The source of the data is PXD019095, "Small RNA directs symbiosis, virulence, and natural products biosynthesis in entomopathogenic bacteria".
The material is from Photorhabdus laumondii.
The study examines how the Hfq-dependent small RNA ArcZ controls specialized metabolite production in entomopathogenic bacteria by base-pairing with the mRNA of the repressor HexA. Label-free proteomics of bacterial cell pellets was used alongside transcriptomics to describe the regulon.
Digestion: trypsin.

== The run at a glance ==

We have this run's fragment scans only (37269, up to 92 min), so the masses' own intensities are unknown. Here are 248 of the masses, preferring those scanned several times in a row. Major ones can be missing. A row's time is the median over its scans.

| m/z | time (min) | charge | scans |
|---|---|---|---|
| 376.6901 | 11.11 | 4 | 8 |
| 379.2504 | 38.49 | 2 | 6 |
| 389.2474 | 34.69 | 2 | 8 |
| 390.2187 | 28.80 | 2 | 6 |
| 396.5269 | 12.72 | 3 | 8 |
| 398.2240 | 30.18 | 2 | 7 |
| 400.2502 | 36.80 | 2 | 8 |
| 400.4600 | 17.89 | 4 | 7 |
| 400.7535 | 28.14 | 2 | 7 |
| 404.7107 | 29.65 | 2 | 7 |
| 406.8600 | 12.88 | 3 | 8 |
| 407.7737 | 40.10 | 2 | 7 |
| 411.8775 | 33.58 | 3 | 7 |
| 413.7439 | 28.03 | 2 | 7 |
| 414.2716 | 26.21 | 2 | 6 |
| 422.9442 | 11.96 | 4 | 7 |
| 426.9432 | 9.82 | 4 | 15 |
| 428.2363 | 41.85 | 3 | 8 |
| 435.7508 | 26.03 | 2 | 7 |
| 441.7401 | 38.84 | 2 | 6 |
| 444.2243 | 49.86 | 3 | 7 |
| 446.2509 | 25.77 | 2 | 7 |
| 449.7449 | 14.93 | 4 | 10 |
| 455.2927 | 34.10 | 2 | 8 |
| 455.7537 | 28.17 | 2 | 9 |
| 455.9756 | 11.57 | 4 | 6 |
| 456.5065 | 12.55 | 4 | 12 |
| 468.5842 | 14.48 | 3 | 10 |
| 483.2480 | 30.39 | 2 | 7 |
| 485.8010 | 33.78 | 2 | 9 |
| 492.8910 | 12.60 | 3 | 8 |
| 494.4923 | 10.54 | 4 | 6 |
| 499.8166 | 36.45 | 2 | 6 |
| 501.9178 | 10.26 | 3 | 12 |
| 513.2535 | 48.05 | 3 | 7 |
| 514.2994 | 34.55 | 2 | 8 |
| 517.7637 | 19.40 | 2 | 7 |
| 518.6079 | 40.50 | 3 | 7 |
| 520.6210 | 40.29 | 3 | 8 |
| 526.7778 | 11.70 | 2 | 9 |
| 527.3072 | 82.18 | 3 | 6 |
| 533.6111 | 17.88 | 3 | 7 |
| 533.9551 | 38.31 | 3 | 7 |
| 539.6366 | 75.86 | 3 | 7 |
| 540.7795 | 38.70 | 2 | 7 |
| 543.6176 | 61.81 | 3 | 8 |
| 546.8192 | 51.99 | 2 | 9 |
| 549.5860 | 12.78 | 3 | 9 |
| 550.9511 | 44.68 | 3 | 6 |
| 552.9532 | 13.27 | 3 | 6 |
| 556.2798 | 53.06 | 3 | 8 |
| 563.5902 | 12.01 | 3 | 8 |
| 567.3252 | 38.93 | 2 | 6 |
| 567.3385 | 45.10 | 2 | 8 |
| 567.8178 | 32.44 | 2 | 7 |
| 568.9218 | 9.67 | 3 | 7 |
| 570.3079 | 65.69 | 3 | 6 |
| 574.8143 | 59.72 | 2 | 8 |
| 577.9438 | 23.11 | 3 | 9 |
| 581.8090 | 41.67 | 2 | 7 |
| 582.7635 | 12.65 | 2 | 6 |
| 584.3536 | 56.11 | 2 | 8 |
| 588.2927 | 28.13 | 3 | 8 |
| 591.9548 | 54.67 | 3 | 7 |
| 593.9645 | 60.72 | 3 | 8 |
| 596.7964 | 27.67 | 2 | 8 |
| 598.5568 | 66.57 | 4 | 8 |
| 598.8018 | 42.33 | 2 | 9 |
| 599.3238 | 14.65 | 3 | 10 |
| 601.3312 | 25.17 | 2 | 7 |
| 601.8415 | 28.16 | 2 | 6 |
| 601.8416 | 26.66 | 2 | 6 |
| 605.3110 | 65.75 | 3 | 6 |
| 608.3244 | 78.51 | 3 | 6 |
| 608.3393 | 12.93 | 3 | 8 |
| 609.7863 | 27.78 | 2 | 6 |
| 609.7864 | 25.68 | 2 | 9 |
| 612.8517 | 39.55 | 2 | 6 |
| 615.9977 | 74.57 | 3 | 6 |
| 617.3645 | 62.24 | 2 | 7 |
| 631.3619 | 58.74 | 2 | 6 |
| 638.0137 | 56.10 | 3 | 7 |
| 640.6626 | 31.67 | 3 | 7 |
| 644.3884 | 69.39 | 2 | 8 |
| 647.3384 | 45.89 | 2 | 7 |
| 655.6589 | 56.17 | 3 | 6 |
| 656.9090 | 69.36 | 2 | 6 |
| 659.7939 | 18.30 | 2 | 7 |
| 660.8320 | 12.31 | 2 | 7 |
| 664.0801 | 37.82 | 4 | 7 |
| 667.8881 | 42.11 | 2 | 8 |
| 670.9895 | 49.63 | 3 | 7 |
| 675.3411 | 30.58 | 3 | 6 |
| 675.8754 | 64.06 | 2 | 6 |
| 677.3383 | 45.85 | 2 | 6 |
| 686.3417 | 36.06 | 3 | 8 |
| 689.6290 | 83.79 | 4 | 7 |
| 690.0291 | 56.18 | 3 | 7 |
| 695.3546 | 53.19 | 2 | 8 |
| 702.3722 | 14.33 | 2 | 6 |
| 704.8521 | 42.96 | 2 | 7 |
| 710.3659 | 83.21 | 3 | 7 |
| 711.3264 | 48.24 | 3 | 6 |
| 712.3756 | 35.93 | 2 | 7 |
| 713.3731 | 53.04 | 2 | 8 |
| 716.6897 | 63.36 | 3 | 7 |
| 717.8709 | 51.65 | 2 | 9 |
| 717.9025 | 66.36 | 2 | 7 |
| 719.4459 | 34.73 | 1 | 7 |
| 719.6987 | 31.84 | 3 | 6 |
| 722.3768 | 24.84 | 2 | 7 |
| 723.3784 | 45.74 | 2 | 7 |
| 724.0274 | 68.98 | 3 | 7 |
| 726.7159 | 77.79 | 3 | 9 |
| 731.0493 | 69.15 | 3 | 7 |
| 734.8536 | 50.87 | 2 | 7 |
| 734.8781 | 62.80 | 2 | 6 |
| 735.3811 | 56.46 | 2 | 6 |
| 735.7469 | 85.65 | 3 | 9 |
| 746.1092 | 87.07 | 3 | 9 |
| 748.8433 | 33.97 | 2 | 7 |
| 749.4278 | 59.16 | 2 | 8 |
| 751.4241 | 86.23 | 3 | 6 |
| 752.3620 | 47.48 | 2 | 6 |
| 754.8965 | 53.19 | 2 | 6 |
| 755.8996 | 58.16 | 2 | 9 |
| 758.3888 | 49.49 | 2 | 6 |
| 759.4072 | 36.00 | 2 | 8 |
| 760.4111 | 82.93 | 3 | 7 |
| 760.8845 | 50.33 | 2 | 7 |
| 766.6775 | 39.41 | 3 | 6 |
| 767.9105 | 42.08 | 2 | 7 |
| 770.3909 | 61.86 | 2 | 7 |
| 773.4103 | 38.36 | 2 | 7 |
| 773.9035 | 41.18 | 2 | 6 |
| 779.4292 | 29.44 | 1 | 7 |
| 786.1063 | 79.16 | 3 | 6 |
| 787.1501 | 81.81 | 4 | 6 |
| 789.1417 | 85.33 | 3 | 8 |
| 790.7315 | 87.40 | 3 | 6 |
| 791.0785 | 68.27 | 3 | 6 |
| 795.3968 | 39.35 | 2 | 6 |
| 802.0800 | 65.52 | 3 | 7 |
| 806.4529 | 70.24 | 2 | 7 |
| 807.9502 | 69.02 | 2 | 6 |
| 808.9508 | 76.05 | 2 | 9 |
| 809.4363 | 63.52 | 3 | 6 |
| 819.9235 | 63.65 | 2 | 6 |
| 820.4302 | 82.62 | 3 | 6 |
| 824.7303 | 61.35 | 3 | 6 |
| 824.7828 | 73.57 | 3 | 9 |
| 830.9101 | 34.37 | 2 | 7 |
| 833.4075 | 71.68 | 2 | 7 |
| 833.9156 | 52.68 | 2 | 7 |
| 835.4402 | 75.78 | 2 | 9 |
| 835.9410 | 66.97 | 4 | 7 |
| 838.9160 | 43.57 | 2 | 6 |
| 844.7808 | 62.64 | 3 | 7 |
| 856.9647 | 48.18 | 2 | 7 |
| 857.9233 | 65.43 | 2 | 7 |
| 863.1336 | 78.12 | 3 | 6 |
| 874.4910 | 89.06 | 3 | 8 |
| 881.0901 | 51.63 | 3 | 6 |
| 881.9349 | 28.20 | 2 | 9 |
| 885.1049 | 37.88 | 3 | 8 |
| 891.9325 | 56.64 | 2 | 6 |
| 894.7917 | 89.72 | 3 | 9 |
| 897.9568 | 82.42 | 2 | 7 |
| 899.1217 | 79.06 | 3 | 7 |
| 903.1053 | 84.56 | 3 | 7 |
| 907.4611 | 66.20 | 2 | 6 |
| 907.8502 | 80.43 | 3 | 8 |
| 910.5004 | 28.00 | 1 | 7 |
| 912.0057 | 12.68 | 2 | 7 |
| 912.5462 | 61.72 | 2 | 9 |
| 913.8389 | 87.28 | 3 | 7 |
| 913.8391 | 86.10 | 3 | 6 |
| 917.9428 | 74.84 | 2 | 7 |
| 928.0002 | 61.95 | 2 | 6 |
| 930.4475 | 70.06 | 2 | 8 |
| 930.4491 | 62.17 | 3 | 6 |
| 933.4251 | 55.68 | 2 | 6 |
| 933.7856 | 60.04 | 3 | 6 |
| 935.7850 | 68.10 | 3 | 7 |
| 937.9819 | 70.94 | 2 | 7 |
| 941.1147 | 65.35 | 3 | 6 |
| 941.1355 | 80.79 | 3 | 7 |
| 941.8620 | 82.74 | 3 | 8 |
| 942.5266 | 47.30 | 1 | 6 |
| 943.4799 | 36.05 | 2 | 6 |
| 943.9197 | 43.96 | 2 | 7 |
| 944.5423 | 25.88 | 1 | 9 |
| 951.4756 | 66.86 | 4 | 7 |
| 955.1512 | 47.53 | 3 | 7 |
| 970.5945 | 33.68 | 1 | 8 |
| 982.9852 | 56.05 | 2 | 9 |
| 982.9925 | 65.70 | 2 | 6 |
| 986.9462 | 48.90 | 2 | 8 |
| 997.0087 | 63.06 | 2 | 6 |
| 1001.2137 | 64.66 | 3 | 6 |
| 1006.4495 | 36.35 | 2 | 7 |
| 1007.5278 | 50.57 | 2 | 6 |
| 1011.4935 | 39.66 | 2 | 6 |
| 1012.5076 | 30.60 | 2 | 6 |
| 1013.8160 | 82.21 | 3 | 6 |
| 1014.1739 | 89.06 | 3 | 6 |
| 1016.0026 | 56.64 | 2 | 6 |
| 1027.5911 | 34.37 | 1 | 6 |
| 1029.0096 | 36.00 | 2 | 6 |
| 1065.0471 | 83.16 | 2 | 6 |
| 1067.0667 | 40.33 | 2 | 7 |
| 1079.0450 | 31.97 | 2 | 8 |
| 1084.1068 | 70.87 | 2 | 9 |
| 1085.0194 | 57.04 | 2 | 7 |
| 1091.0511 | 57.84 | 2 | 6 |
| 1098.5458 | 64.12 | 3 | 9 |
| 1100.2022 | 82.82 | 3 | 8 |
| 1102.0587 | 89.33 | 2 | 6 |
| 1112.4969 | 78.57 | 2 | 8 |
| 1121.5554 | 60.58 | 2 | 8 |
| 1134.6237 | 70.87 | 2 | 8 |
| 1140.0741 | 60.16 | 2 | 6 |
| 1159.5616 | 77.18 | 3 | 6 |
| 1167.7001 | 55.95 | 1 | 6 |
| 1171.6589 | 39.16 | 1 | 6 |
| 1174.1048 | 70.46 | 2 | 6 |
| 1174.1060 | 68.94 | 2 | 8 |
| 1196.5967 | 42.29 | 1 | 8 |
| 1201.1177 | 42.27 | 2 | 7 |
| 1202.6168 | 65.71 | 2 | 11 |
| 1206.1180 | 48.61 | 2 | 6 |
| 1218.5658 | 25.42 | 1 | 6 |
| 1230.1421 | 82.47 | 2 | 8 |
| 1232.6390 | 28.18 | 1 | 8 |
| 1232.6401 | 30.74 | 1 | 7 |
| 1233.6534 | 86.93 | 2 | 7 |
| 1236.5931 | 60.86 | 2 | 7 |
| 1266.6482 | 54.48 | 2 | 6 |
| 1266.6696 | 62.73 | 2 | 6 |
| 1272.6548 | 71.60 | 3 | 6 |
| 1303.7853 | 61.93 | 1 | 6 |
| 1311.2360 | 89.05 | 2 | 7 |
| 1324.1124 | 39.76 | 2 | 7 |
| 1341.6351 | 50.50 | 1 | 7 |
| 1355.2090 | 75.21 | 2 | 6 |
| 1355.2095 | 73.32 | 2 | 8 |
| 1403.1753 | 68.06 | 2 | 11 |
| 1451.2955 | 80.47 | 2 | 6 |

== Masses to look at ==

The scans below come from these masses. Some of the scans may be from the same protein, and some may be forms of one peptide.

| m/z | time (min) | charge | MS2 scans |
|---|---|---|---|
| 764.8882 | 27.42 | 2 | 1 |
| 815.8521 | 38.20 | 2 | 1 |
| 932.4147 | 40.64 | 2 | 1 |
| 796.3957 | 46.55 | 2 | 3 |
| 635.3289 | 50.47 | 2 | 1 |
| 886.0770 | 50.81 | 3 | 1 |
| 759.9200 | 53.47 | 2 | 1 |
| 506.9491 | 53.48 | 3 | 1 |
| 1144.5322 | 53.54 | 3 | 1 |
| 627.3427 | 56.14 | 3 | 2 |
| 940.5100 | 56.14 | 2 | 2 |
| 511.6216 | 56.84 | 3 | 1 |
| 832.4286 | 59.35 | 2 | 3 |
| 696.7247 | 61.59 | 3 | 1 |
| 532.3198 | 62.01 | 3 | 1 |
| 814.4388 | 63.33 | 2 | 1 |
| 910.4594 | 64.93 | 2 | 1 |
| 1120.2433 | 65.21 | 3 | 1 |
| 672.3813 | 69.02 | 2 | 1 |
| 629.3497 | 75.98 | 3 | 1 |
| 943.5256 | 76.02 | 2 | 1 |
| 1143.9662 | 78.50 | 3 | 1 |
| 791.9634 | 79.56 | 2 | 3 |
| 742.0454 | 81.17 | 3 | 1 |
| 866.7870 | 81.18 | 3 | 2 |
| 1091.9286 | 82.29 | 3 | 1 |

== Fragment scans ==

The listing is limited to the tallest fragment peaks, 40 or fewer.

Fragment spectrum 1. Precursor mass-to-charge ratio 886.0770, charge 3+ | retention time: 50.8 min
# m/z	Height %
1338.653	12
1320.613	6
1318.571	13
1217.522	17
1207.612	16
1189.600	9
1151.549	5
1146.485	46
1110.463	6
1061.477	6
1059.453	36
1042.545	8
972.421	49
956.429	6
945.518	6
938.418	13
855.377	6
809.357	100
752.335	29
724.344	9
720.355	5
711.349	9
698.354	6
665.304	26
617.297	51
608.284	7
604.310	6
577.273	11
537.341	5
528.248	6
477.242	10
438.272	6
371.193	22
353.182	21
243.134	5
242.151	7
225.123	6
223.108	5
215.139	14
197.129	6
Peak assignments: 477.242 -> y4; 608.284 -> y5; 665.304 -> y6; 752.335 -> y7; 809.357 -> y8; 972.421 -> y9; 1059.453 -> y10; 1146.485 -> y11; 1217.522 -> y12; 1318.571 -> y13; 243.134 -> b2; 371.193 -> b3; 945.518 -> b8; 1207.612 -> b10; 604.310 -> b10^2+; 1338.653 -> b11; 720.355 -> b12^2+; 225.123 -> b2-H2O; 353.182 -> b3-H2O; 1189.600 -> b10-H2O; 711.349 -> b12-H2O^2+; 215.139 -> a2; 242.151 -> int. IQ; 577.273 -> int. PHQVD; 724.344 -> int. PHQVDF
Best candidate: EIQIPHQVDFMTASSYGSGMNSTR
Conf.: confident

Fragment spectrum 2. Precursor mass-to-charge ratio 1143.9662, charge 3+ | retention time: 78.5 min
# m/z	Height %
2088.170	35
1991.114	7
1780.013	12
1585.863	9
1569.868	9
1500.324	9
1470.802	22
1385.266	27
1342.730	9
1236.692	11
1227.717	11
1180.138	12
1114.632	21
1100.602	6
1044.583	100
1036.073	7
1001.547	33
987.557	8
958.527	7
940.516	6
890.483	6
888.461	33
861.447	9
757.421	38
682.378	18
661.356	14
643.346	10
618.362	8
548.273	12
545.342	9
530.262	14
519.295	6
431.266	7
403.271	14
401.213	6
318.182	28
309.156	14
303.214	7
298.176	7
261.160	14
Peak assignments: 303.214 -> y2; 545.342 -> y4; 757.421 -> y6; 888.461 -> y7; 1001.547 -> y8; 1114.632 -> y9; 1227.717 -> y10; 1470.802 -> y12; 1569.868 -> y13; 1780.013 -> y15; 1991.114 -> y17; 2088.170 -> y18; 1044.583 -> y18^2+; 1180.138 -> y21^2+; 1236.692 -> y22^2+; 1385.266 -> y25^2+; 1500.324 -> y27^2+; 261.160 -> b2; 318.182 -> b3; 431.266 -> b4; 661.356 -> b6; 958.527 -> b9; 1342.730 -> b13; 1036.073 -> y18-NH3^2+; 643.346 -> b6-H2O; 940.516 -> b9-H2O; 403.271 -> a4; 298.176 -> int. PSI; 309.156 -> int. PPN; 519.295 -> int. PPNPL; 618.362 -> int. PPNPLV
Best candidate: FIGITEPSIIAAEPPNPLVNELIIMPDIEKR
Conf.: confident

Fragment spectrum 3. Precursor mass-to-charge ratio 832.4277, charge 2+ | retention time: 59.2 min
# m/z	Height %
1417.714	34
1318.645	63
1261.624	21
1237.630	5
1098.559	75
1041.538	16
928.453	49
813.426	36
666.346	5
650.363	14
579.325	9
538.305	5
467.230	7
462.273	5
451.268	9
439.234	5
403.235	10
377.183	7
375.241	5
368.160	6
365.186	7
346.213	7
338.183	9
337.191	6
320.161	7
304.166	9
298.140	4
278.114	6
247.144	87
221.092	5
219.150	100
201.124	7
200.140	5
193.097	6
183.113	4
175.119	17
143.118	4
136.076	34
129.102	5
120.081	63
Peak assignments: 175.119 -> y1; 338.183 -> y2; 451.268 -> y3; 579.325 -> y4; 650.363 -> y5; 813.426 -> y6; 928.453 -> y7; 1041.538 -> y8; 1098.559 -> y9; 1261.624 -> y10; 1318.645 -> y11; 1417.714 -> y12; 247.144 -> b2; 346.213 -> b3; 403.235 -> b4; 219.150 -> a2; 375.241 -> a4; 193.097 -> int. GY-CO; 221.092 -> int. GY; 278.114 -> int. GYG; 320.161 -> int. VGY; 377.183 -> int. VGYG; 120.081 -> imm. F; 136.076 -> imm. Y
Best candidate: FVVGYGIDYAQLYR
Conf.: confident

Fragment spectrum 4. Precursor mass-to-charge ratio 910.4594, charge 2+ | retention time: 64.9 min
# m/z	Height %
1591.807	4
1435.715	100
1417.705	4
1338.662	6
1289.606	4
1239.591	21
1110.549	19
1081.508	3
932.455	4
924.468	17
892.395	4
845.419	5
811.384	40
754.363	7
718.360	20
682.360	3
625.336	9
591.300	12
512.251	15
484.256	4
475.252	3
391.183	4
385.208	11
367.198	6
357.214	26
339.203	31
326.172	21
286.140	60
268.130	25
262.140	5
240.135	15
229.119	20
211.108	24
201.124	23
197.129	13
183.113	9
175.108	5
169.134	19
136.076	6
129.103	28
Peak assignments: 262.140 -> y2; 391.183 -> y3; 591.300 -> y5; 754.363 -> y6; 811.384 -> y7; 924.468 -> y8; 1110.549 -> y9; 1239.591 -> y10; 1338.662 -> y11; 1435.715 -> y12; 718.360 -> y12^2+; 1591.807 -> y14; 229.119 -> b2; 286.140 -> b3; 385.208 -> b4; 129.103 -> y1-H2O; 1417.705 -> y12-H2O; 211.108 -> b2-H2O; 268.130 -> b3-H2O; 367.198 -> b4-H2O; 201.124 -> a2; 357.214 -> a4; 169.134 -> int. VP-CO; 197.129 -> int. VP; 326.172 -> int. PVE; 512.251 -> int. PVEW; 625.336 -> int. PVEWI; 682.360 -> int. PVEWIG; 136.076 -> imm. Y
Best candidate: EVGVPVEWIGYSIEDK
Conf.: confident

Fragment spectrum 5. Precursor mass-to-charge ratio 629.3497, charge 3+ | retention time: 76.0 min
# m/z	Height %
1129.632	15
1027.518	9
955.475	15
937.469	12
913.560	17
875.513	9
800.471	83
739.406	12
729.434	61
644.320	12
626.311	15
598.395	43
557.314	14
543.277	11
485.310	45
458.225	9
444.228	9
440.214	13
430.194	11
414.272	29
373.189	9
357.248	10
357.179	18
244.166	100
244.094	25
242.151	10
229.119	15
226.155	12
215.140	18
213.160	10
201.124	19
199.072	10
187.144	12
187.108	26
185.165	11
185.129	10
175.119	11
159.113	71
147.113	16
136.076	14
Peak assignments: 147.113 -> y1; 244.166 -> y2; 357.248 -> y3; 414.272 -> y4; 485.310 -> y5; 598.395 -> y6; 729.434 -> y7; 800.471 -> y8; 913.560 -> y9; 1129.632 -> y11; 187.108 -> b2; 430.194 -> b4; 543.277 -> b5; 644.320 -> b6; 226.155 -> y2-H2O; 626.311 -> b6-H2O; 739.406 -> b7-H2O; 955.475 -> b9-H2O; 159.113 -> a2; 185.129 -> int. IA; 187.144 -> int. LT-CO; 201.124 -> int. LS; 215.140 -> int. LT; 242.151 -> int. IAG; 244.094 -> int. NE; 357.179 -> int. NEL; 373.189 -> int. MIAG; 458.225 -> int. NELT
Best candidate: SVNELTLSEIAMIAGLPK
Conf.: confident

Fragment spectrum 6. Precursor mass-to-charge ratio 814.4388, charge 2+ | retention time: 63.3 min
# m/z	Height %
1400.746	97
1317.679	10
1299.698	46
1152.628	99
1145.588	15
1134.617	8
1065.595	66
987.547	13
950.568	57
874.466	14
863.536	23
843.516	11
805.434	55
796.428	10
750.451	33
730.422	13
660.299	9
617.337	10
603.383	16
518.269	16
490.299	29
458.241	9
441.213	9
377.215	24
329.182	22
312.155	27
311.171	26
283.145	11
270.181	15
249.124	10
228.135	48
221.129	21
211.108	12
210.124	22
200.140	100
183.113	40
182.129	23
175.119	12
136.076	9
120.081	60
Peak assignments: nothing assigned
Best candidate: no confident match

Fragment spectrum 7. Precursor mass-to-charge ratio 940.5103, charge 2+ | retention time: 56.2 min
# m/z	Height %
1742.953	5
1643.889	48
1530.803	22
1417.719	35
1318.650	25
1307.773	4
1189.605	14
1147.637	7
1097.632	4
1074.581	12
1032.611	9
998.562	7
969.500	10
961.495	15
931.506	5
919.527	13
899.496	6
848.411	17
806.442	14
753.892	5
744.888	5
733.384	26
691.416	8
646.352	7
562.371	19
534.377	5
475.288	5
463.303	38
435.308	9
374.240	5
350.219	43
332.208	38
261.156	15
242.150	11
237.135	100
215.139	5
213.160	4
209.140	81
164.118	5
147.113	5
Peak assignments: 147.113 -> y1; 261.156 -> y2; 374.240 -> y3; 475.288 -> y4; 646.352 -> y6; 733.384 -> y7; 848.411 -> y8; 961.495 -> y9; 1074.581 -> y10; 1189.605 -> y11; 1318.650 -> y12; 1417.719 -> y13; 1530.803 -> y14; 1643.889 -> y15; 1742.953 -> y16; 237.135 -> b2; 350.219 -> b3; 463.303 -> b4; 562.371 -> b5; 691.416 -> b6; 806.442 -> b7; 919.527 -> b8; 1032.611 -> b9; 1147.637 -> b10; 753.892 -> b14^2+; 332.208 -> b3-H2O; 744.888 -> b14-H2O^2+; 209.140 -> a2; 435.308 -> a4; 534.377 -> a5; 931.506 -> precursor-H2O^2+; 213.160 -> int. VL; 215.139 -> int. TL
Best candidate: HVLIVEDIIDSGNTLNK
Conf.: confident

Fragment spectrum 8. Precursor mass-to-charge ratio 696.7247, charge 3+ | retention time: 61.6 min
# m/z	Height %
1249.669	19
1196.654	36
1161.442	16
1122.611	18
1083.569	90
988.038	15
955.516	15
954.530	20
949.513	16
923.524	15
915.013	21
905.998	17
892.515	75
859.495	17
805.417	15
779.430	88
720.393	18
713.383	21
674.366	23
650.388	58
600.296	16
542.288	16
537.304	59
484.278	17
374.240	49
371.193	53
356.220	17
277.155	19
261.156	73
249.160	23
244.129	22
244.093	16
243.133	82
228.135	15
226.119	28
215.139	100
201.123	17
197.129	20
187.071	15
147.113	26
Peak assignments: 147.113 -> y1; 261.156 -> y2; 374.240 -> y3; 537.304 -> y4; 650.388 -> y5; 779.430 -> y6; 892.515 -> y7; 1249.669 -> y10; 859.495 -> y14^2+; 923.524 -> y15^2+; 988.038 -> y16^2+; 243.133 -> b2; 371.193 -> b3; 484.278 -> b4; 954.530 -> b8; 1083.569 -> b9; 542.288 -> b9^2+; 1196.654 -> b10; 244.129 -> y2-NH3; 915.013 -> y15-NH3^2+; 905.998 -> b15-NH3^2+; 215.139 -> a2; 228.135 -> int. LN; 249.160 -> int. LY-CO; 277.155 -> int. LY; 356.220 -> int. EIL
Best candidate: IEQLLNKDEILELYLNK
Conf.: confident

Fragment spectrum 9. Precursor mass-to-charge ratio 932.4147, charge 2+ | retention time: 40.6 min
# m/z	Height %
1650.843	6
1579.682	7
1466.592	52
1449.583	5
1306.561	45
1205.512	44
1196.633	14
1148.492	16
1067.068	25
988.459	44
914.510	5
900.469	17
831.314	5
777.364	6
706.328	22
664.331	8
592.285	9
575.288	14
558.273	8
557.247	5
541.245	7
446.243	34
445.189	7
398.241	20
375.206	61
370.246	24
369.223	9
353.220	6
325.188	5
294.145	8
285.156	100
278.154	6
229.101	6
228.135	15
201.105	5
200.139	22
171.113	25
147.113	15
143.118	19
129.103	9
Peak assignments: 147.113 -> y1; 278.154 -> y2; 375.206 -> y3; 446.243 -> y4; 575.288 -> y5; 706.328 -> y6; 777.364 -> y7; 988.459 -> y10; 1148.492 -> y11; 1205.512 -> y12; 1306.561 -> y13; 1466.592 -> y14; 1579.682 -> y15; 171.113 -> b2; 285.156 -> b3; 398.241 -> b4; 558.273 -> b5; 129.103 -> y1-H2O; 541.245 -> b5-NH3; 143.118 -> a2; 370.246 -> a4; 200.139 -> int. LN-CO; 201.105 -> int. PM-CO; 228.135 -> int. LN; 229.101 -> int. PM; 557.247 -> int. PGAMEA
Best candidate: GLNIC[+57.0215]TGC[+57.0215]GPGAMEAPMK
Conf.: confident

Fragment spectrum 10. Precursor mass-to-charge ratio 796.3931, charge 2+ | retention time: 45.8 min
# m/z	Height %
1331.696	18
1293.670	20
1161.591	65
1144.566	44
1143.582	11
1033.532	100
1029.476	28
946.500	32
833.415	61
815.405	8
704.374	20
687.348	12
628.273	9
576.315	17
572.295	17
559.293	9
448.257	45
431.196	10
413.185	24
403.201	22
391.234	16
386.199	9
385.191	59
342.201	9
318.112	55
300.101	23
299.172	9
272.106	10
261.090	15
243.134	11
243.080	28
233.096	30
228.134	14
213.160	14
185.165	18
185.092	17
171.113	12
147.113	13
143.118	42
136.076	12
Peak assignments: 147.113 -> y1; 391.234 -> y3; 448.257 -> y4; 576.315 -> y5; 704.374 -> y6; 833.415 -> y7; 946.500 -> y8; 1033.532 -> y9; 1161.591 -> y10; 1331.696 -> y12; 261.090 -> b2; 318.112 -> b3; 431.196 -> b4; 559.293 -> y5-NH3; 687.348 -> y6-NH3; 815.405 -> y7-H2O; 1143.582 -> y10-H2O; 572.295 -> y10-H2O^2+; 243.080 -> b2-H2O; 300.101 -> b3-H2O; 413.185 -> b4-H2O; 628.273 -> b6-H2O; 233.096 -> a2; 403.201 -> a4; 143.118 -> int. GI-CO; 171.113 -> int. GI; 243.134 -> int. IE; 299.172 -> int. GIQ; 386.199 -> int. GIQS
Best candidate: EMGIQSIEQQGPFK
Conf.: confident

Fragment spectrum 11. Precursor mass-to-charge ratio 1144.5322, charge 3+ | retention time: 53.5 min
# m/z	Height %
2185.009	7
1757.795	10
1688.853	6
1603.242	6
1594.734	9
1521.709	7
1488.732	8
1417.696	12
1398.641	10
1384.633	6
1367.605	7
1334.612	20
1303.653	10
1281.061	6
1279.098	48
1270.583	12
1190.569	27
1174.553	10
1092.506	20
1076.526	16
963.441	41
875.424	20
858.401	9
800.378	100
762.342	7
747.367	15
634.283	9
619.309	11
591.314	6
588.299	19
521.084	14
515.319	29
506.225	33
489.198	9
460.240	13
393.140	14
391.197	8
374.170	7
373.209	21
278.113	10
Peak assignments: 373.209 -> y3; 460.240 -> y4; 588.299 -> y5; 800.378 -> y7; 963.441 -> y8; 1076.526 -> y9; 1190.569 -> y10; 1303.653 -> y11; 1417.696 -> y12; 1488.732 -> y13; 1092.506 -> y19^2+; 1279.098 -> y22^2+; 391.197 -> b3; 506.225 -> b4; 619.309 -> b5; 747.367 -> b6; 875.424 -> b7; 1270.583 -> y22-NH3^2+; 1334.612 -> y23-NH3^2+; 1398.641 -> y24-NH3^2+; 374.170 -> b3-NH3; 489.198 -> b4-NH3; 858.401 -> b7-NH3; 591.314 -> a5; 278.113 -> int. NY; 393.140 -> int. NYD
Best candidate: INYDLQQPFEPSHENMANLNLYPDQSPEK
Conf.: confident

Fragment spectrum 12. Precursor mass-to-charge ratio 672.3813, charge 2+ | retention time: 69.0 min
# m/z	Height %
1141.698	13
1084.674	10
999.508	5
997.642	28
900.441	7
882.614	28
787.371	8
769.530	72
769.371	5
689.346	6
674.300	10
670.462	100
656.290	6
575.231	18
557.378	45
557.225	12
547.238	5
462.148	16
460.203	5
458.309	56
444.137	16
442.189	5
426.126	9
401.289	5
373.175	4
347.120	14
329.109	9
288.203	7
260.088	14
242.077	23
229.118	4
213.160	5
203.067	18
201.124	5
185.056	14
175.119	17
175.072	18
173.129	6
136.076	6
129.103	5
Peak assignments: 175.119 -> y1; 288.203 -> y2; 401.289 -> y3; 458.309 -> y4; 557.378 -> y5; 670.462 -> y6; 769.530 -> y7; 882.614 -> y8; 997.642 -> y9; 1084.674 -> y10; 1141.698 -> y11; 203.067 -> b2; 260.088 -> b3; 347.120 -> b4; 462.148 -> b5; 575.231 -> b6; 674.300 -> b7; 185.056 -> b2-H2O; 242.077 -> b3-H2O; 329.109 -> b4-H2O; 444.137 -> b5-H2O; 557.225 -> b6-H2O; 656.290 -> b7-H2O; 769.371 -> b8-H2O; 175.072 -> a2; 547.238 -> a6; 201.124 -> int. DL-CO; 213.160 -> int. LV; 229.118 -> int. DL; 373.175 -> int. GSDL
Best candidate: DSGSDLVLVGLLR
Conf.: confident

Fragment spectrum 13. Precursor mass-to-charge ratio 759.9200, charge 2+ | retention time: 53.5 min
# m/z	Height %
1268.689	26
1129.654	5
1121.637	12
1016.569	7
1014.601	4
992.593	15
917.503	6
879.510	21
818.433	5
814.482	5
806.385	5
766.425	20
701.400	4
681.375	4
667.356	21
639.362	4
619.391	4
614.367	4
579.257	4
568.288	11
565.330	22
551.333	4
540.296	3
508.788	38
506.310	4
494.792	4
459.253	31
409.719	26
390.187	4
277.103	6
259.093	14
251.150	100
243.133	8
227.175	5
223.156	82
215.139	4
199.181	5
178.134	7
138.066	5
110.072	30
Peak assignments: 277.103 -> y2; 390.187 -> y3; 1268.689 -> y11; 251.150 -> b2; 681.375 -> b6; 818.433 -> b7; 409.719 -> b7^2+; 917.503 -> b8; 459.253 -> b8^2+; 1016.569 -> b9; 508.788 -> b9^2+; 1129.654 -> b10; 565.330 -> b10^2+; 259.093 -> y2-H2O; 223.156 -> a2; 199.181 -> int. LL-CO; 215.139 -> int. LE-CO; 227.175 -> int. LL; 243.133 -> int. LE; 568.288 -> int. PYIGH; 667.356 -> int. PYIGHV; 110.072 -> imm. H
Best candidate: HLPYIGHVVLLEE
Conf.: confident

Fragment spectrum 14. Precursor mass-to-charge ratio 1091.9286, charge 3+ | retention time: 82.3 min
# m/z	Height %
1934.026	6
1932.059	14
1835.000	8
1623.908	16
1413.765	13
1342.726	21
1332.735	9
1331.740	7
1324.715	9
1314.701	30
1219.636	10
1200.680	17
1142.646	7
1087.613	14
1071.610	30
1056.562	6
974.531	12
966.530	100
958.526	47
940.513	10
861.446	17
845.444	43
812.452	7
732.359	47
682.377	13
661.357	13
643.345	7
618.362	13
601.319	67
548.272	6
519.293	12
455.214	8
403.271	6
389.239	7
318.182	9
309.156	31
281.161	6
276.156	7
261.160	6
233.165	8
Against scan 2, this peptide measures about 156.11 Da lighter. Shared peaks include that scan's b2, b3, b6, b9 and b13. Shifted by that mass: scan 2's y4 to 389.239 (y3 here), y6 to 601.319 (y5 here), y7 to 732.359 (y6 here), y12 to 1314.701 (y11 here), y13 to 1413.765 (y12 here).
Peak assignments: 276.156 -> y2; 389.239 -> y3; 601.319 -> y5; 732.359 -> y6; 1314.701 -> y11; 1413.765 -> y12; 1623.908 -> y14; 812.452 -> y14^2+; 1835.000 -> y16; 1932.059 -> y17; 966.530 -> y17^2+; 261.160 -> b2; 318.182 -> b3; 661.357 -> b6; 845.444 -> b8; 958.526 -> b9; 1071.610 -> b10; 1142.646 -> b11; 1342.726 -> b13; 643.345 -> b6-H2O; 940.513 -> b9-H2O; 1324.715 -> b13-H2O; 233.165 -> a2; 309.156 -> int. PPN; 455.214 -> int. PDIE; 519.293 -> int. PPNPL; 618.362 -> int. PPNPLV
Best candidate: FIGITEPSIIAAEPPNPLVNELIIMPDIEK
Conf.: confident

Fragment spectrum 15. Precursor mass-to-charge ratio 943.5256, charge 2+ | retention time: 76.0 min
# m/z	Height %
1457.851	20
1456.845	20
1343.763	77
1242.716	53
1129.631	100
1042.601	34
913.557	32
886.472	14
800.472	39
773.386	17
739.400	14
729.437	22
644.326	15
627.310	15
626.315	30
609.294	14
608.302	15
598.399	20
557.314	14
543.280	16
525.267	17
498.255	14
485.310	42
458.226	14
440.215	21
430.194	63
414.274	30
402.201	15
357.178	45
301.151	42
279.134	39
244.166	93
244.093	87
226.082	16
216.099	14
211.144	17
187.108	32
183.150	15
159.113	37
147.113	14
The same neutral mass as scan 5, in a different charge state and at about the same time. Shared peaks include that scan's y2, y4, y5, y6, y7, y8, y9 and y11.
Peak assignments: 147.113 -> y1; 244.166 -> y2; 414.274 -> y4; 485.310 -> y5; 598.399 -> y6; 729.437 -> y7; 800.472 -> y8; 913.557 -> y9; 1042.601 -> y10; 1129.631 -> y11; 1242.716 -> y12; 1343.763 -> y13; 1456.845 -> y14; 187.108 -> b2; 301.151 -> b3; 430.194 -> b4; 543.280 -> b5; 644.326 -> b6; 525.267 -> b5-H2O; 626.315 -> b6-H2O; 739.400 -> b7-H2O; 159.113 -> a2; 402.201 -> a4; 183.150 -> int. LP-CO; 211.144 -> int. LP; 216.099 -> int. NE-CO; 226.082 -> int. NE-H2O; 244.093 -> int. NE; 357.178 -> int. NEL; 458.226 -> int. NELT; 627.310 -> b6-H2O iso1; 1457.851 -> y14 iso1
Best candidate: SVNELTLSEIAMIAGLPK
Conf.: probable

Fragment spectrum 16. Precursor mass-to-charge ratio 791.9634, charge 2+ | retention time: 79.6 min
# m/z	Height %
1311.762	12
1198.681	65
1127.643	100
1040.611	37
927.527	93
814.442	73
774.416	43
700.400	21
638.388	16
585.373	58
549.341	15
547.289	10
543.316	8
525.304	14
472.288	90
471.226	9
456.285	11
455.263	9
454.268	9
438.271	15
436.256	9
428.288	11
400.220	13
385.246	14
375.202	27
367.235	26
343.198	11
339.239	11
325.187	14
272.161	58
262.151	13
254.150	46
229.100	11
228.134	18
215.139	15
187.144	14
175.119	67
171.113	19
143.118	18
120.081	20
Peak assignments: 175.119 -> y1; 262.151 -> y2; 472.288 -> y4; 585.373 -> y5; 700.400 -> y6; 814.442 -> y7; 927.527 -> y8; 1040.611 -> y9; 1127.643 -> y10; 1198.681 -> y11; 1311.762 -> y12; 171.113 -> b2; 272.161 -> b3; 385.246 -> b4; 456.285 -> b5; 543.316 -> b6; 455.263 -> y4-NH3; 254.150 -> b3-H2O; 367.235 -> b4-H2O; 438.271 -> b5-H2O; 525.304 -> b6-H2O; 638.388 -> b7-H2O; 143.118 -> a2; 428.288 -> a5; 187.144 -> int. LT-CO; 215.139 -> int. LT; 228.134 -> int. LN
Best candidate: GLTLASLLNDLPISR
Conf.: confident

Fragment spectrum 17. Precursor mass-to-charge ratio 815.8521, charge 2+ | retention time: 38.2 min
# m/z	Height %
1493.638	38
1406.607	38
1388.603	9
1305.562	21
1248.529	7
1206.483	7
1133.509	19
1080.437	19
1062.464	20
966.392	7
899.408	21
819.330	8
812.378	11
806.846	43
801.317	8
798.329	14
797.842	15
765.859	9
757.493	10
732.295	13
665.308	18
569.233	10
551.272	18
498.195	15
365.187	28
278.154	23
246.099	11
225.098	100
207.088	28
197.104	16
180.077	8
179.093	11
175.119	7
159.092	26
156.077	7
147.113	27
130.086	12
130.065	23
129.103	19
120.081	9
Peak assignments: 147.113 -> y1; 278.154 -> y2; 365.187 -> y3; 665.308 -> y5; 812.378 -> y6; 899.408 -> y7; 1062.464 -> y8; 1133.509 -> y9; 1248.529 -> y10; 1305.562 -> y11; 1406.607 -> y12; 1493.638 -> y13; 225.098 -> b2; 498.195 -> b5; 569.233 -> b6; 732.295 -> b7; 819.330 -> b8; 966.392 -> b9; 1080.437 -> b10; 129.103 -> y1-H2O; 130.086 -> y1-NH3; 1388.603 -> y12-H2O; 207.088 -> b2-H2O; 801.317 -> b8-H2O; 197.104 -> a2; 806.846 -> precursor-H2O^2+; 120.081 -> imm. F; 159.092 -> imm. W
Best candidate: HSTGDAYSFNWSMK
Conf.: confident

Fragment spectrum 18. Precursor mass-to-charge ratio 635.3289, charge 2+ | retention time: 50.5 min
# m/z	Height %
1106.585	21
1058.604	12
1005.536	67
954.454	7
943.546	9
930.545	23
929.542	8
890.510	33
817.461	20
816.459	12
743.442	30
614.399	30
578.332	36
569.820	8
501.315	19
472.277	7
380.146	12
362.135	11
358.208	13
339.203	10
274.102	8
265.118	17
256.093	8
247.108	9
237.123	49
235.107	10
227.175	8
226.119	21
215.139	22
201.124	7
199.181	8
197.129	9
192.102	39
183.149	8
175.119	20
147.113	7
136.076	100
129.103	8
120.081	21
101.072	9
Peak assignments: 175.119 -> y1; 501.315 -> y4; 614.399 -> y5; 743.442 -> y6; 890.510 -> y7; 1005.536 -> y8; 1106.585 -> y9; 265.118 -> b2; 380.146 -> b3; 247.108 -> b2-H2O; 362.135 -> b3-H2O; 237.123 -> a2; 120.081 -> imm. F; 136.076 -> imm. Y
Best candidate: YTDFEINVLR
Conf.: confident

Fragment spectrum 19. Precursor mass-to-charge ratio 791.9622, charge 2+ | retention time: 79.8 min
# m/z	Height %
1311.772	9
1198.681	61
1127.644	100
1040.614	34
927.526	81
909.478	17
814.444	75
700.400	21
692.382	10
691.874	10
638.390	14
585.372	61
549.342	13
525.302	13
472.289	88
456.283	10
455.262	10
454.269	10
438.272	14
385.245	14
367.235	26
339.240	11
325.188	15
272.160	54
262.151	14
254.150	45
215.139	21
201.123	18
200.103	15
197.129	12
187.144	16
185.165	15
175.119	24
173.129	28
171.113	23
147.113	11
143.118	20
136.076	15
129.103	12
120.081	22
Same precursor as scan 16 and at about the same time. Shared peaks include that scan's y5, y6, y7, y8, y9, y10, y11 and y12.
Peak assignments: 175.119 -> y1; 262.151 -> y2; 472.289 -> y4; 585.372 -> y5; 700.400 -> y6; 814.444 -> y7; 927.526 -> y8; 1040.614 -> y9; 1127.644 -> y10; 1198.681 -> y11; 1311.772 -> y12; 171.113 -> b2; 272.160 -> b3; 385.245 -> b4; 456.283 -> b5; 455.262 -> y4-NH3; 254.150 -> b3-H2O; 367.235 -> b4-H2O; 438.272 -> b5-H2O; 525.302 -> b6-H2O; 638.390 -> b7-H2O; 143.118 -> a2; 173.129 -> int. SL-CO; 187.144 -> int. LT-CO; 197.129 -> int. LT-H2O; 201.123 -> int. SL; 215.139 -> int. LT
Best candidate: GLTLASLLNDLPISR
Conf.: confident

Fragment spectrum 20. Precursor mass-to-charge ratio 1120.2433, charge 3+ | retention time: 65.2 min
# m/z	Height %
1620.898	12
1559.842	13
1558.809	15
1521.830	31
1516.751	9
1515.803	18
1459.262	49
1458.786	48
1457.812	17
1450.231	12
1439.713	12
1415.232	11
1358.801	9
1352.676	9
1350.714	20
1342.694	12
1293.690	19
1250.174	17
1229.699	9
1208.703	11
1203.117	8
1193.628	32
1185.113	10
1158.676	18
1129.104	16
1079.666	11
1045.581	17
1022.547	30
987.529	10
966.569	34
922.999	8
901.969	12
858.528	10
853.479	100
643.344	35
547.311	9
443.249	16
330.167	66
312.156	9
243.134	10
Peak assignments: 643.344 -> y5; 853.479 -> y7; 966.569 -> y8; 1079.666 -> y9; 1208.703 -> y10; 1521.830 -> y13; 1620.898 -> y14; 922.999 -> y16^2+; 1022.547 -> y18^2+; 1129.104 -> y20^2+; 1193.628 -> y21^2+; 1250.174 -> y22^2+; 1293.690 -> y23^2+; 1350.714 -> y24^2+; 1415.232 -> y25^2+; 330.167 -> b3; 443.249 -> b4; 1185.113 -> y21-NH3^2+; 1450.231 -> y26-NH3^2+; 312.156 -> b3-H2O; 243.134 -> int. IE
Best candidate: SIELSENSIENVAQSHVGQQEILPLPELER
Conf.: confident

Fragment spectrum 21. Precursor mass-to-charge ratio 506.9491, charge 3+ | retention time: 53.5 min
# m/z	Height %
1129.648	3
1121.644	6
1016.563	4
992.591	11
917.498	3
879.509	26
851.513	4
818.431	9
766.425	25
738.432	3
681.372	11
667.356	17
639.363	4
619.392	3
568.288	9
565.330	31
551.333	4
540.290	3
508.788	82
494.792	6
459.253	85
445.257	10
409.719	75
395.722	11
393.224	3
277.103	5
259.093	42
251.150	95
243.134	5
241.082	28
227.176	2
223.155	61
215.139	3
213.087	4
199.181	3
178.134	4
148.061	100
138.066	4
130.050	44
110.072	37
Same neutral mass as scan 13, at another charge and at about the same time. Recurring here: scan 13's b7^2+, b8, b8^2+, b9, b9^2+, b10, b10^2+ and y2.
Peak assignments: 148.061 -> y1; 277.103 -> y2; 251.150 -> b2; 681.372 -> b6; 818.431 -> b7; 409.719 -> b7^2+; 917.498 -> b8; 459.253 -> b8^2+; 1016.563 -> b9; 508.788 -> b9^2+; 1129.648 -> b10; 565.330 -> b10^2+; 130.050 -> y1-H2O; 259.093 -> y2-H2O; 223.155 -> a2; 199.181 -> int. LL-CO; 215.139 -> int. LE-CO; 227.176 -> int. LL; 243.134 -> int. LE; 393.224 -> int. GHVV; 568.288 -> int. PYIGH; 667.356 -> int. PYIGHV; 110.072 -> imm. H
Best candidate: HLPYIGHVVLLEE
Conf.: confident

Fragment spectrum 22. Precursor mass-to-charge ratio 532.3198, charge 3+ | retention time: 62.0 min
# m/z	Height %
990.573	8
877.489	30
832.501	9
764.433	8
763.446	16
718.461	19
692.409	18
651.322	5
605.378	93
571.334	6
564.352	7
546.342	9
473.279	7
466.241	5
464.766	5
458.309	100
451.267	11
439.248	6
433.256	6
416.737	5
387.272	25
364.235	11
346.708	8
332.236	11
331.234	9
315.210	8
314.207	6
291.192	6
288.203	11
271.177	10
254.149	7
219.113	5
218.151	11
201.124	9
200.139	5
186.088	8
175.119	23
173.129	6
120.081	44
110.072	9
Peak assignments: 175.119 -> y1; 288.203 -> y2; 387.272 -> y3; 458.309 -> y4; 605.378 -> y5; 718.461 -> y6; 832.501 -> y7; 364.235 -> b3; 451.267 -> b4; 564.352 -> b5; 692.409 -> b6; 346.708 -> b6^2+; 763.446 -> b7; 877.489 -> b8; 439.248 -> b8^2+; 990.573 -> b9; 271.177 -> y2-NH3; 433.256 -> b4-H2O; 546.342 -> b5-H2O; 173.129 -> int. SL-CO; 186.088 -> int. AN; 201.124 -> int. SL; 219.113 -> int. FA; 466.241 -> int. HSLQ; 110.072 -> imm. H; 120.081 -> imm. F
Best candidate: IIHSLQANLFAVLR
Conf.: confident

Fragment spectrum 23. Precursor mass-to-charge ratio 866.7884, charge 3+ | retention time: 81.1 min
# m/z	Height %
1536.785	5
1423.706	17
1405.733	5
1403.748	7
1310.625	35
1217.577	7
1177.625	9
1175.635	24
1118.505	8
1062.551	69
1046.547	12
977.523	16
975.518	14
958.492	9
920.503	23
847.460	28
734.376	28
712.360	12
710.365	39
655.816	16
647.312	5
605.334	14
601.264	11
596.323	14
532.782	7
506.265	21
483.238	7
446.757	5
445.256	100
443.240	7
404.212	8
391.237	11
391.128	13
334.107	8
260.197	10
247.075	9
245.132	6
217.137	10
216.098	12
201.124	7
Peak assignments: 260.197 -> y2; 391.237 -> y3; 506.265 -> y4; 605.334 -> y5; 734.376 -> y6; 847.460 -> y7; 975.518 -> y8; 1062.551 -> y9; 1175.635 -> y10; 1403.748 -> y12; 245.132 -> b2; 483.238 -> b4; 596.323 -> b5; 710.365 -> b6; 404.212 -> b7^2+; 920.503 -> b8; 977.523 -> b9; 532.782 -> b10^2+; 1310.625 -> b12; 655.816 -> b12^2+; 1423.706 -> b13; 712.360 -> b13^2+; 1536.785 -> b14; 958.492 -> y8-NH3; 1046.547 -> b10-H2O; 217.137 -> a2; 201.124 -> int. LS; 216.098 -> int. SQ; 247.075 -> int. MD; 334.107 -> int. SMD; 391.128 -> int. GSMD; 601.264 -> int. PLGSMD
Best candidate: MITHINPLGSMDLLSQLEVDMLK
Conf.: probable

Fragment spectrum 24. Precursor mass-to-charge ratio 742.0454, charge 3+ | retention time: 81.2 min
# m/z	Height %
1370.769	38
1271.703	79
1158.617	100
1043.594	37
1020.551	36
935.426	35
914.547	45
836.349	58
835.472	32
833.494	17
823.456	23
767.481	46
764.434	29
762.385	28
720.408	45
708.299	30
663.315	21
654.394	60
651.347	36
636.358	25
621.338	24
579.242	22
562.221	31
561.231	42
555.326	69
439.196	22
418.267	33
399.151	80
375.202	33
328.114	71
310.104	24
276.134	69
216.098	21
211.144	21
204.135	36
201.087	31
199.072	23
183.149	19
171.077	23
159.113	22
Peak assignments: 204.135 -> y2; 159.113 -> y3^2+; 418.267 -> y4; 555.326 -> y5; 654.394 -> y6; 767.481 -> y7; 914.547 -> y8; 1043.594 -> y9; 1158.617 -> y10; 1271.703 -> y11; 636.358 -> y11^2+; 1370.769 -> y12; 823.456 -> y14^2+; 216.098 -> b2; 579.242 -> b5; 199.072 -> b2-NH3; 328.114 -> b3-NH3; 399.151 -> b4-NH3; 561.231 -> b5-H2O; 562.221 -> b5-NH3; 708.299 -> b6-H2O; 935.426 -> b8-H2O; 201.087 -> int. EA; 276.134 -> int. FQ; 375.202 -> int. FQV; 439.196 -> int. YFQ
Best candidate: QSEAYFQVLDEFIVHTLGK
Conf.: confident

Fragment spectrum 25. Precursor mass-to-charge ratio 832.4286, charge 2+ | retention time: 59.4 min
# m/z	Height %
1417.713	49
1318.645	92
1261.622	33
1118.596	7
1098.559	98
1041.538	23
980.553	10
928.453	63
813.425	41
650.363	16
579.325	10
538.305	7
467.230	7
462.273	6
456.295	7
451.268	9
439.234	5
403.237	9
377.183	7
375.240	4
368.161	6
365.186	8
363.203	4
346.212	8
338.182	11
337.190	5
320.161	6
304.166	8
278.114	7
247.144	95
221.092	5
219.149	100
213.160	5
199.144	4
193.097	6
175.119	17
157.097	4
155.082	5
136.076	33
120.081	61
The same precursor as scan 3 and at about the same time. The peaks in common include that scan's y5, y6, y7, y8, y9, y10, y11 and y12.
Peak assignments: 175.119 -> y1; 338.182 -> y2; 451.268 -> y3; 579.325 -> y4; 650.363 -> y5; 813.425 -> y6; 928.453 -> y7; 1041.538 -> y8; 1098.559 -> y9; 1261.622 -> y10; 1318.645 -> y11; 1417.713 -> y12; 247.144 -> b2; 346.212 -> b3; 403.237 -> b4; 219.149 -> a2; 375.240 -> a4; 157.097 -> int. VG; 193.097 -> int. GY-CO; 199.144 -> int. VV; 221.092 -> int. GY; 278.114 -> int. GYG; 320.161 -> int. VGY; 377.183 -> int. VGYG; 120.081 -> imm. F; 136.076 -> imm. Y
Best candidate: FVVGYGIDYAQLYR
Conf.: confident

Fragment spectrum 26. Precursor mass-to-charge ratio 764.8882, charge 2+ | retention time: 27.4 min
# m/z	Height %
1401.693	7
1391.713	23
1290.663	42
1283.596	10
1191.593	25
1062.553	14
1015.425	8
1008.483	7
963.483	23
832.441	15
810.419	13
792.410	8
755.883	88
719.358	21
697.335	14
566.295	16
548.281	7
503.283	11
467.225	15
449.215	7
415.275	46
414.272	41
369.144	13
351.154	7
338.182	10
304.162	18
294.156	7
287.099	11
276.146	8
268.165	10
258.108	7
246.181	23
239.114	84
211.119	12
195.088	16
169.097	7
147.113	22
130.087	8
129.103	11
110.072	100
Peak assignments: 147.113 -> y1; 246.181 -> y2; 503.283 -> y4; 719.358 -> y6; 832.441 -> y7; 963.483 -> y8; 1062.553 -> y9; 1191.593 -> y10; 1290.663 -> y11; 1391.713 -> y12; 239.114 -> b2; 338.182 -> b3; 467.225 -> b4; 566.295 -> b5; 697.335 -> b6; 810.419 -> b7; 1283.596 -> b11; 129.103 -> y1-H2O; 130.087 -> y1-NH3; 548.281 -> b5-H2O; 792.410 -> b7-H2O; 1008.483 -> b9-H2O; 211.119 -> a2; 755.883 -> precursor-H2O^2+; 258.108 -> int. EQ; 110.072 -> imm. H
Best candidate: HTVEVMISEQEVK
Conf.: confident

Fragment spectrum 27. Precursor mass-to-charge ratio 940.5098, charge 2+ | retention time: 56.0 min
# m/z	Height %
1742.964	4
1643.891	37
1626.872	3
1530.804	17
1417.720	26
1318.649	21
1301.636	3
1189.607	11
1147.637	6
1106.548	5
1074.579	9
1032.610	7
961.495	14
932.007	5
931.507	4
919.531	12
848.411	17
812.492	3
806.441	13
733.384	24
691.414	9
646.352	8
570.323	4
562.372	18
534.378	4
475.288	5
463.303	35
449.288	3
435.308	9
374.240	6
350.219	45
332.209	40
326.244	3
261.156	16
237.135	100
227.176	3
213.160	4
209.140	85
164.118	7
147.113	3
Same precursor as scan 7 and at about the same time. Shared peaks include scan 7's y9, y10, y11, y12, y13, y14, y15 and y16.
Peak assignments: 147.113 -> y1; 261.156 -> y2; 374.240 -> y3; 475.288 -> y4; 646.352 -> y6; 733.384 -> y7; 848.411 -> y8; 961.495 -> y9; 1074.579 -> y10; 1189.607 -> y11; 1318.649 -> y12; 1417.720 -> y13; 1530.804 -> y14; 1643.891 -> y15; 1742.964 -> y16; 237.135 -> b2; 350.219 -> b3; 463.303 -> b4; 562.372 -> b5; 691.414 -> b6; 806.441 -> b7; 919.531 -> b8; 1032.610 -> b9; 1147.637 -> b10; 1626.872 -> y15-NH3; 332.209 -> b3-H2O; 209.140 -> a2; 435.308 -> a4; 534.378 -> a5; 931.507 -> precursor-H2O^2+; 213.160 -> int. VL; 227.176 -> int. LI; 326.244 -> int. VLI; 932.007 -> precursor-H2O^2+ iso1
Best candidate: HVLIVEDIIDSGNTLNK
Conf.: confident

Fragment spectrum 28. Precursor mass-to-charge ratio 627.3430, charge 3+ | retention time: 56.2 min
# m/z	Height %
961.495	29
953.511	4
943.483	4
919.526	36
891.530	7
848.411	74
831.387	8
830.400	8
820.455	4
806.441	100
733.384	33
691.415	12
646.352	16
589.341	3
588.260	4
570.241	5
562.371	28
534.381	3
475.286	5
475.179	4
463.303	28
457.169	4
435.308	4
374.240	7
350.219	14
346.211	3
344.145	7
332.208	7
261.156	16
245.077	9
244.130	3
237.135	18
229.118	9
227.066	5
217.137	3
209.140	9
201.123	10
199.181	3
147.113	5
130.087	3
The same neutral mass as scan 7, in a different charge state and at about the same time. The peaks in common include scan 7's y1, y2, y3, y4, y6, y7, y8 and y9.
Peak assignments: 147.113 -> y1; 261.156 -> y2; 374.240 -> y3; 475.286 -> y4; 646.352 -> y6; 733.384 -> y7; 848.411 -> y8; 961.495 -> y9; 237.135 -> b2; 350.219 -> b3; 463.303 -> b4; 562.371 -> b5; 691.415 -> b6; 346.211 -> b6^2+; 806.441 -> b7; 919.526 -> b8; 130.087 -> y1-NH3; 244.130 -> y2-NH3; 830.400 -> y8-H2O; 831.387 -> y8-NH3; 943.483 -> y9-H2O; 332.208 -> b3-H2O; 209.140 -> a2; 435.308 -> a4; 534.381 -> a5; 891.530 -> a8; 201.123 -> int. VE-CO; 227.066 -> int. ED-H2O; 229.118 -> int. VE; 245.077 -> int. ED; 344.145 -> int. VED
Best candidate: HVLIVEDIIDSGNTLNK
Conf.: confident

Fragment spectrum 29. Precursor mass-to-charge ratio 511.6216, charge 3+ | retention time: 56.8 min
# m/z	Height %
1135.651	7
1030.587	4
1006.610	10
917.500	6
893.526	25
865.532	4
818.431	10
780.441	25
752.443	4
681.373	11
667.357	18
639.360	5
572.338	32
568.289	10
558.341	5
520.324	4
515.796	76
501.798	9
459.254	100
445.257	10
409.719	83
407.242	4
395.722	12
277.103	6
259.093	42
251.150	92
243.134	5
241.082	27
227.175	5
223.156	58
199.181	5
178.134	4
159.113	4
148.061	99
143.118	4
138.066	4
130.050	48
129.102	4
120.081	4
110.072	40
Peak assignments: 148.061 -> y1; 277.103 -> y2; 251.150 -> b2; 681.373 -> b6; 818.431 -> b7; 409.719 -> b7^2+; 917.500 -> b8; 459.254 -> b8^2+; 1030.587 -> b9; 515.796 -> b9^2+; 572.338 -> b10^2+; 130.050 -> y1-H2O; 259.093 -> y2-H2O; 223.156 -> a2; 199.181 -> int. IL-CO; 227.175 -> int. IL; 243.134 -> int. LE; 407.242 -> int. IGHV; 568.289 -> int. PYIGH; 667.357 -> int. PYIGHV; 110.072 -> imm. H
Best candidate: HLPYIGHVILLEE
Conf.: confident

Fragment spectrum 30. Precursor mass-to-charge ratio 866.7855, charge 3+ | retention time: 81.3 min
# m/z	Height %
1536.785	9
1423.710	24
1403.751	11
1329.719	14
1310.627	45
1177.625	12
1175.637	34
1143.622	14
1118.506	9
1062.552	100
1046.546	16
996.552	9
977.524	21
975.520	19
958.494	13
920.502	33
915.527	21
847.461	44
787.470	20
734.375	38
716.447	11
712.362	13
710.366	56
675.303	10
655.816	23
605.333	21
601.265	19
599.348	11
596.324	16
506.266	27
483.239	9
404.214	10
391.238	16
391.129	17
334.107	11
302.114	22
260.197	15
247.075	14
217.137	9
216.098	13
The same precursor as scan 23 and at about the same time. Shared peaks include that scan's y4, y5, y6, y7, y8, y9, y10 and y12.
Peak assignments: 260.197 -> y2; 391.238 -> y3; 506.266 -> y4; 605.333 -> y5; 734.375 -> y6; 847.461 -> y7; 975.520 -> y8; 1062.552 -> y9; 1175.637 -> y10; 1403.751 -> y12; 483.239 -> b4; 596.324 -> b5; 710.366 -> b6; 404.214 -> b7^2+; 920.502 -> b8; 977.524 -> b9; 1310.627 -> b12; 655.816 -> b12^2+; 1423.710 -> b13; 712.362 -> b13^2+; 1536.785 -> b14; 958.494 -> y8-NH3; 1046.546 -> b10-H2O; 217.137 -> a2; 216.098 -> int. SQ; 247.075 -> int. MD; 334.107 -> int. SMD; 391.129 -> int. GSMD; 601.265 -> int. PLGSMD
Best candidate: MITHINPLGSMDLLSQLEVDMLK
Conf.: confident

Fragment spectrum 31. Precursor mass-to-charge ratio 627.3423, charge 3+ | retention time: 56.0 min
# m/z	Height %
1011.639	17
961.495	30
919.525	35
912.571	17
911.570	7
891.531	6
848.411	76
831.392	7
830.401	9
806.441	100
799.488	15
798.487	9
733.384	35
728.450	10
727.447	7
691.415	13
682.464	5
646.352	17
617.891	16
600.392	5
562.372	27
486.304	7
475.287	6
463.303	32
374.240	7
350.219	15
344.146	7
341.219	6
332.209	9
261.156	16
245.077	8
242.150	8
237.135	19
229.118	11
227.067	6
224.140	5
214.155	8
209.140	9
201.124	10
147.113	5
The same neutral mass as scan 27, in a different charge state and at about the same time. The peaks in common include that scan's y1, y2, y3, y4, y6, y7, y8 and y9.
Peak assignments: 147.113 -> y1; 261.156 -> y2; 374.240 -> y3; 475.287 -> y4; 646.352 -> y6; 733.384 -> y7; 848.411 -> y8; 961.495 -> y9; 237.135 -> b2; 350.219 -> b3; 463.303 -> b4; 562.372 -> b5; 691.415 -> b6; 806.441 -> b7; 919.525 -> b8; 830.401 -> y8-H2O; 831.392 -> y8-NH3; 332.209 -> b3-H2O; 209.140 -> a2; 891.531 -> a8; 201.124 -> int. VE-CO; 227.067 -> int. ED-H2O; 229.118 -> int. VE; 245.077 -> int. ED; 344.146 -> int. VED
Best candidate: HVLIVEDIIDSGNTLNK
Conf.: confident

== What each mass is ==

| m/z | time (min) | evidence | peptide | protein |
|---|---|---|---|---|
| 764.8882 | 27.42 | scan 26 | HTVEVMISEQEVK | a variant or close relative of Hypoxanthine phosphoribosyltransferase (A0A6L9JTS7) |
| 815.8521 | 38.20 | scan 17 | HSTGDAYSFNWSMK | Pyrimidine/purine nucleotide 5'-monophosphate nucleosidase (A0A6L9JK45) |
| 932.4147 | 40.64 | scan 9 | GLNIC[+57.0215]TGC[+57.0215]GPGAMEAPMK | Pyrimidine/purine nucleotide 5'-monophosphate nucleosidase (A0A6L9JK45) |
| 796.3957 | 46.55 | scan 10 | EMGIQSIEQQGPFK | Pyrimidine/purine nucleotide 5'-monophosphate nucleosidase (A0A6L9JK45) |
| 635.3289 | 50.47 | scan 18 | YTDFEINVLR | Pyrimidine/purine nucleotide 5'-monophosphate nucleosidase (A0A6L9JK45) |
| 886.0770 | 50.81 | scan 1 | EIQIPHQVDFMTASSYGSGMNSTR | Hypoxanthine phosphoribosyltransferase (A0A6L9JTS7) |
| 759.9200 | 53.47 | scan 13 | HLPYIGHVVLLEE | a variant or close relative of Hypoxanthine phosphoribosyltransferase (A0A6L9JTS7) |
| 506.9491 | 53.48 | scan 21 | HLPYIGHVVLLEE | a variant or close relative of Hypoxanthine phosphoribosyltransferase (A0A6L9JTS7) |
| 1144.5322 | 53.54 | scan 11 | INYDLQQPFEPSHENMANLNLYPDQSPEK | Pyrimidine/purine nucleotide 5'-monophosphate nucleosidase (A0A6L9JK45) |
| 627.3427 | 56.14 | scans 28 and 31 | HVLIVEDIIDSGNTLNK | Hypoxanthine phosphoribosyltransferase (A0A6L9JTS7) |
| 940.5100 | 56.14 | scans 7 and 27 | HVLIVEDIIDSGNTLNK | Hypoxanthine phosphoribosyltransferase (A0A6L9JTS7) |
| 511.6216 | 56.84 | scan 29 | HLPYIGHVILLEE | Hypoxanthine phosphoribosyltransferase (A0A6L9JTS7) |
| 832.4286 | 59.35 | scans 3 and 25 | FVVGYGIDYAQLYR | Hypoxanthine phosphoribosyltransferase (A0A6L9JTS7) |
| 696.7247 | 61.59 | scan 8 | IEQLLNKDEILELYLNK | mrcA |
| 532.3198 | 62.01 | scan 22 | IIHSLQANLFAVLR | Pyrimidine/purine nucleotide 5'-monophosphate nucleosidase (A0A6L9JK45) |
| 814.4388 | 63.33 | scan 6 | unknown | - |
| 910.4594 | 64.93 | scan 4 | EVGVPVEWIGYSIEDK | Hypoxanthine phosphoribosyltransferase (A0A6L9JTS7) |
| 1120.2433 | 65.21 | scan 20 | SIELSENSIENVAQSHVGQQEILPLPELER | mrcA |
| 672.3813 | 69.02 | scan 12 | DSGSDLVLVGLLR | Hypoxanthine phosphoribosyltransferase (A0A6L9JTS7) |
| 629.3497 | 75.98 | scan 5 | SVNELTLSEIAMIAGLPK | mrcA |
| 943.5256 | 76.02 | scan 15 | SVNELTLSEIAMIAGLPK | mrcA |
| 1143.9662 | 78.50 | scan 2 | FIGITEPSIIAAEPPNPLVNELIIMPDIEKR | Pyrimidine/purine nucleotide 5'-monophosphate nucleosidase (A0A6L9JK45) |
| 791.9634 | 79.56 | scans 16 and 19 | GLTLASLLNDLPISR | mrcA |
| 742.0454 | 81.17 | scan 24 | QSEAYFQVLDEFIVHTLGK | Pyrimidine/purine nucleotide 5'-monophosphate nucleosidase (A0A6L9JK45) |
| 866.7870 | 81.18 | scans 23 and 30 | MITHINPLGSMDLLSQLEVDMLK | Pyrimidine/purine nucleotide 5'-monophosphate nucleosidase (A0A6L9JK45) |
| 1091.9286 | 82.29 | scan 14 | FIGITEPSIIAAEPPNPLVNELIIMPDIEK | Pyrimidine/purine nucleotide 5'-monophosphate nucleosidase (A0A6L9JK45) |

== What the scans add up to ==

- Scans 1, 3, 4, 7, 12, 13, 21, 25, 26, 27, 28, 29 and 31: 8 peptides of Hypoxanthine phosphoribosyltransferase (GPY51_23075, A0A6L9JTS7) or of its close relatives.
- Scans 2, 9, 10, 11, 14, 17, 18, 22, 23, 24 and 30: 10 peptides of Pyrimidine/purine nucleotide 5'-monophosphate nucleosidase (GPY51_12835, A0A6L9JK45). These scans cover residues 1-23, 58-67, 89-102, 178-195, 211-241, 291-309, 341-383 and 402-415 of its 455 residues.
- Scans 5, 8, 15, 16, 19 and 20: 4 peptides of Penicillin-binding protein 1A (mrcA, A0A6L9JLH1). These scans cover residues 150-166, 187-204, 479-493 and 627-656 of its 842 residues.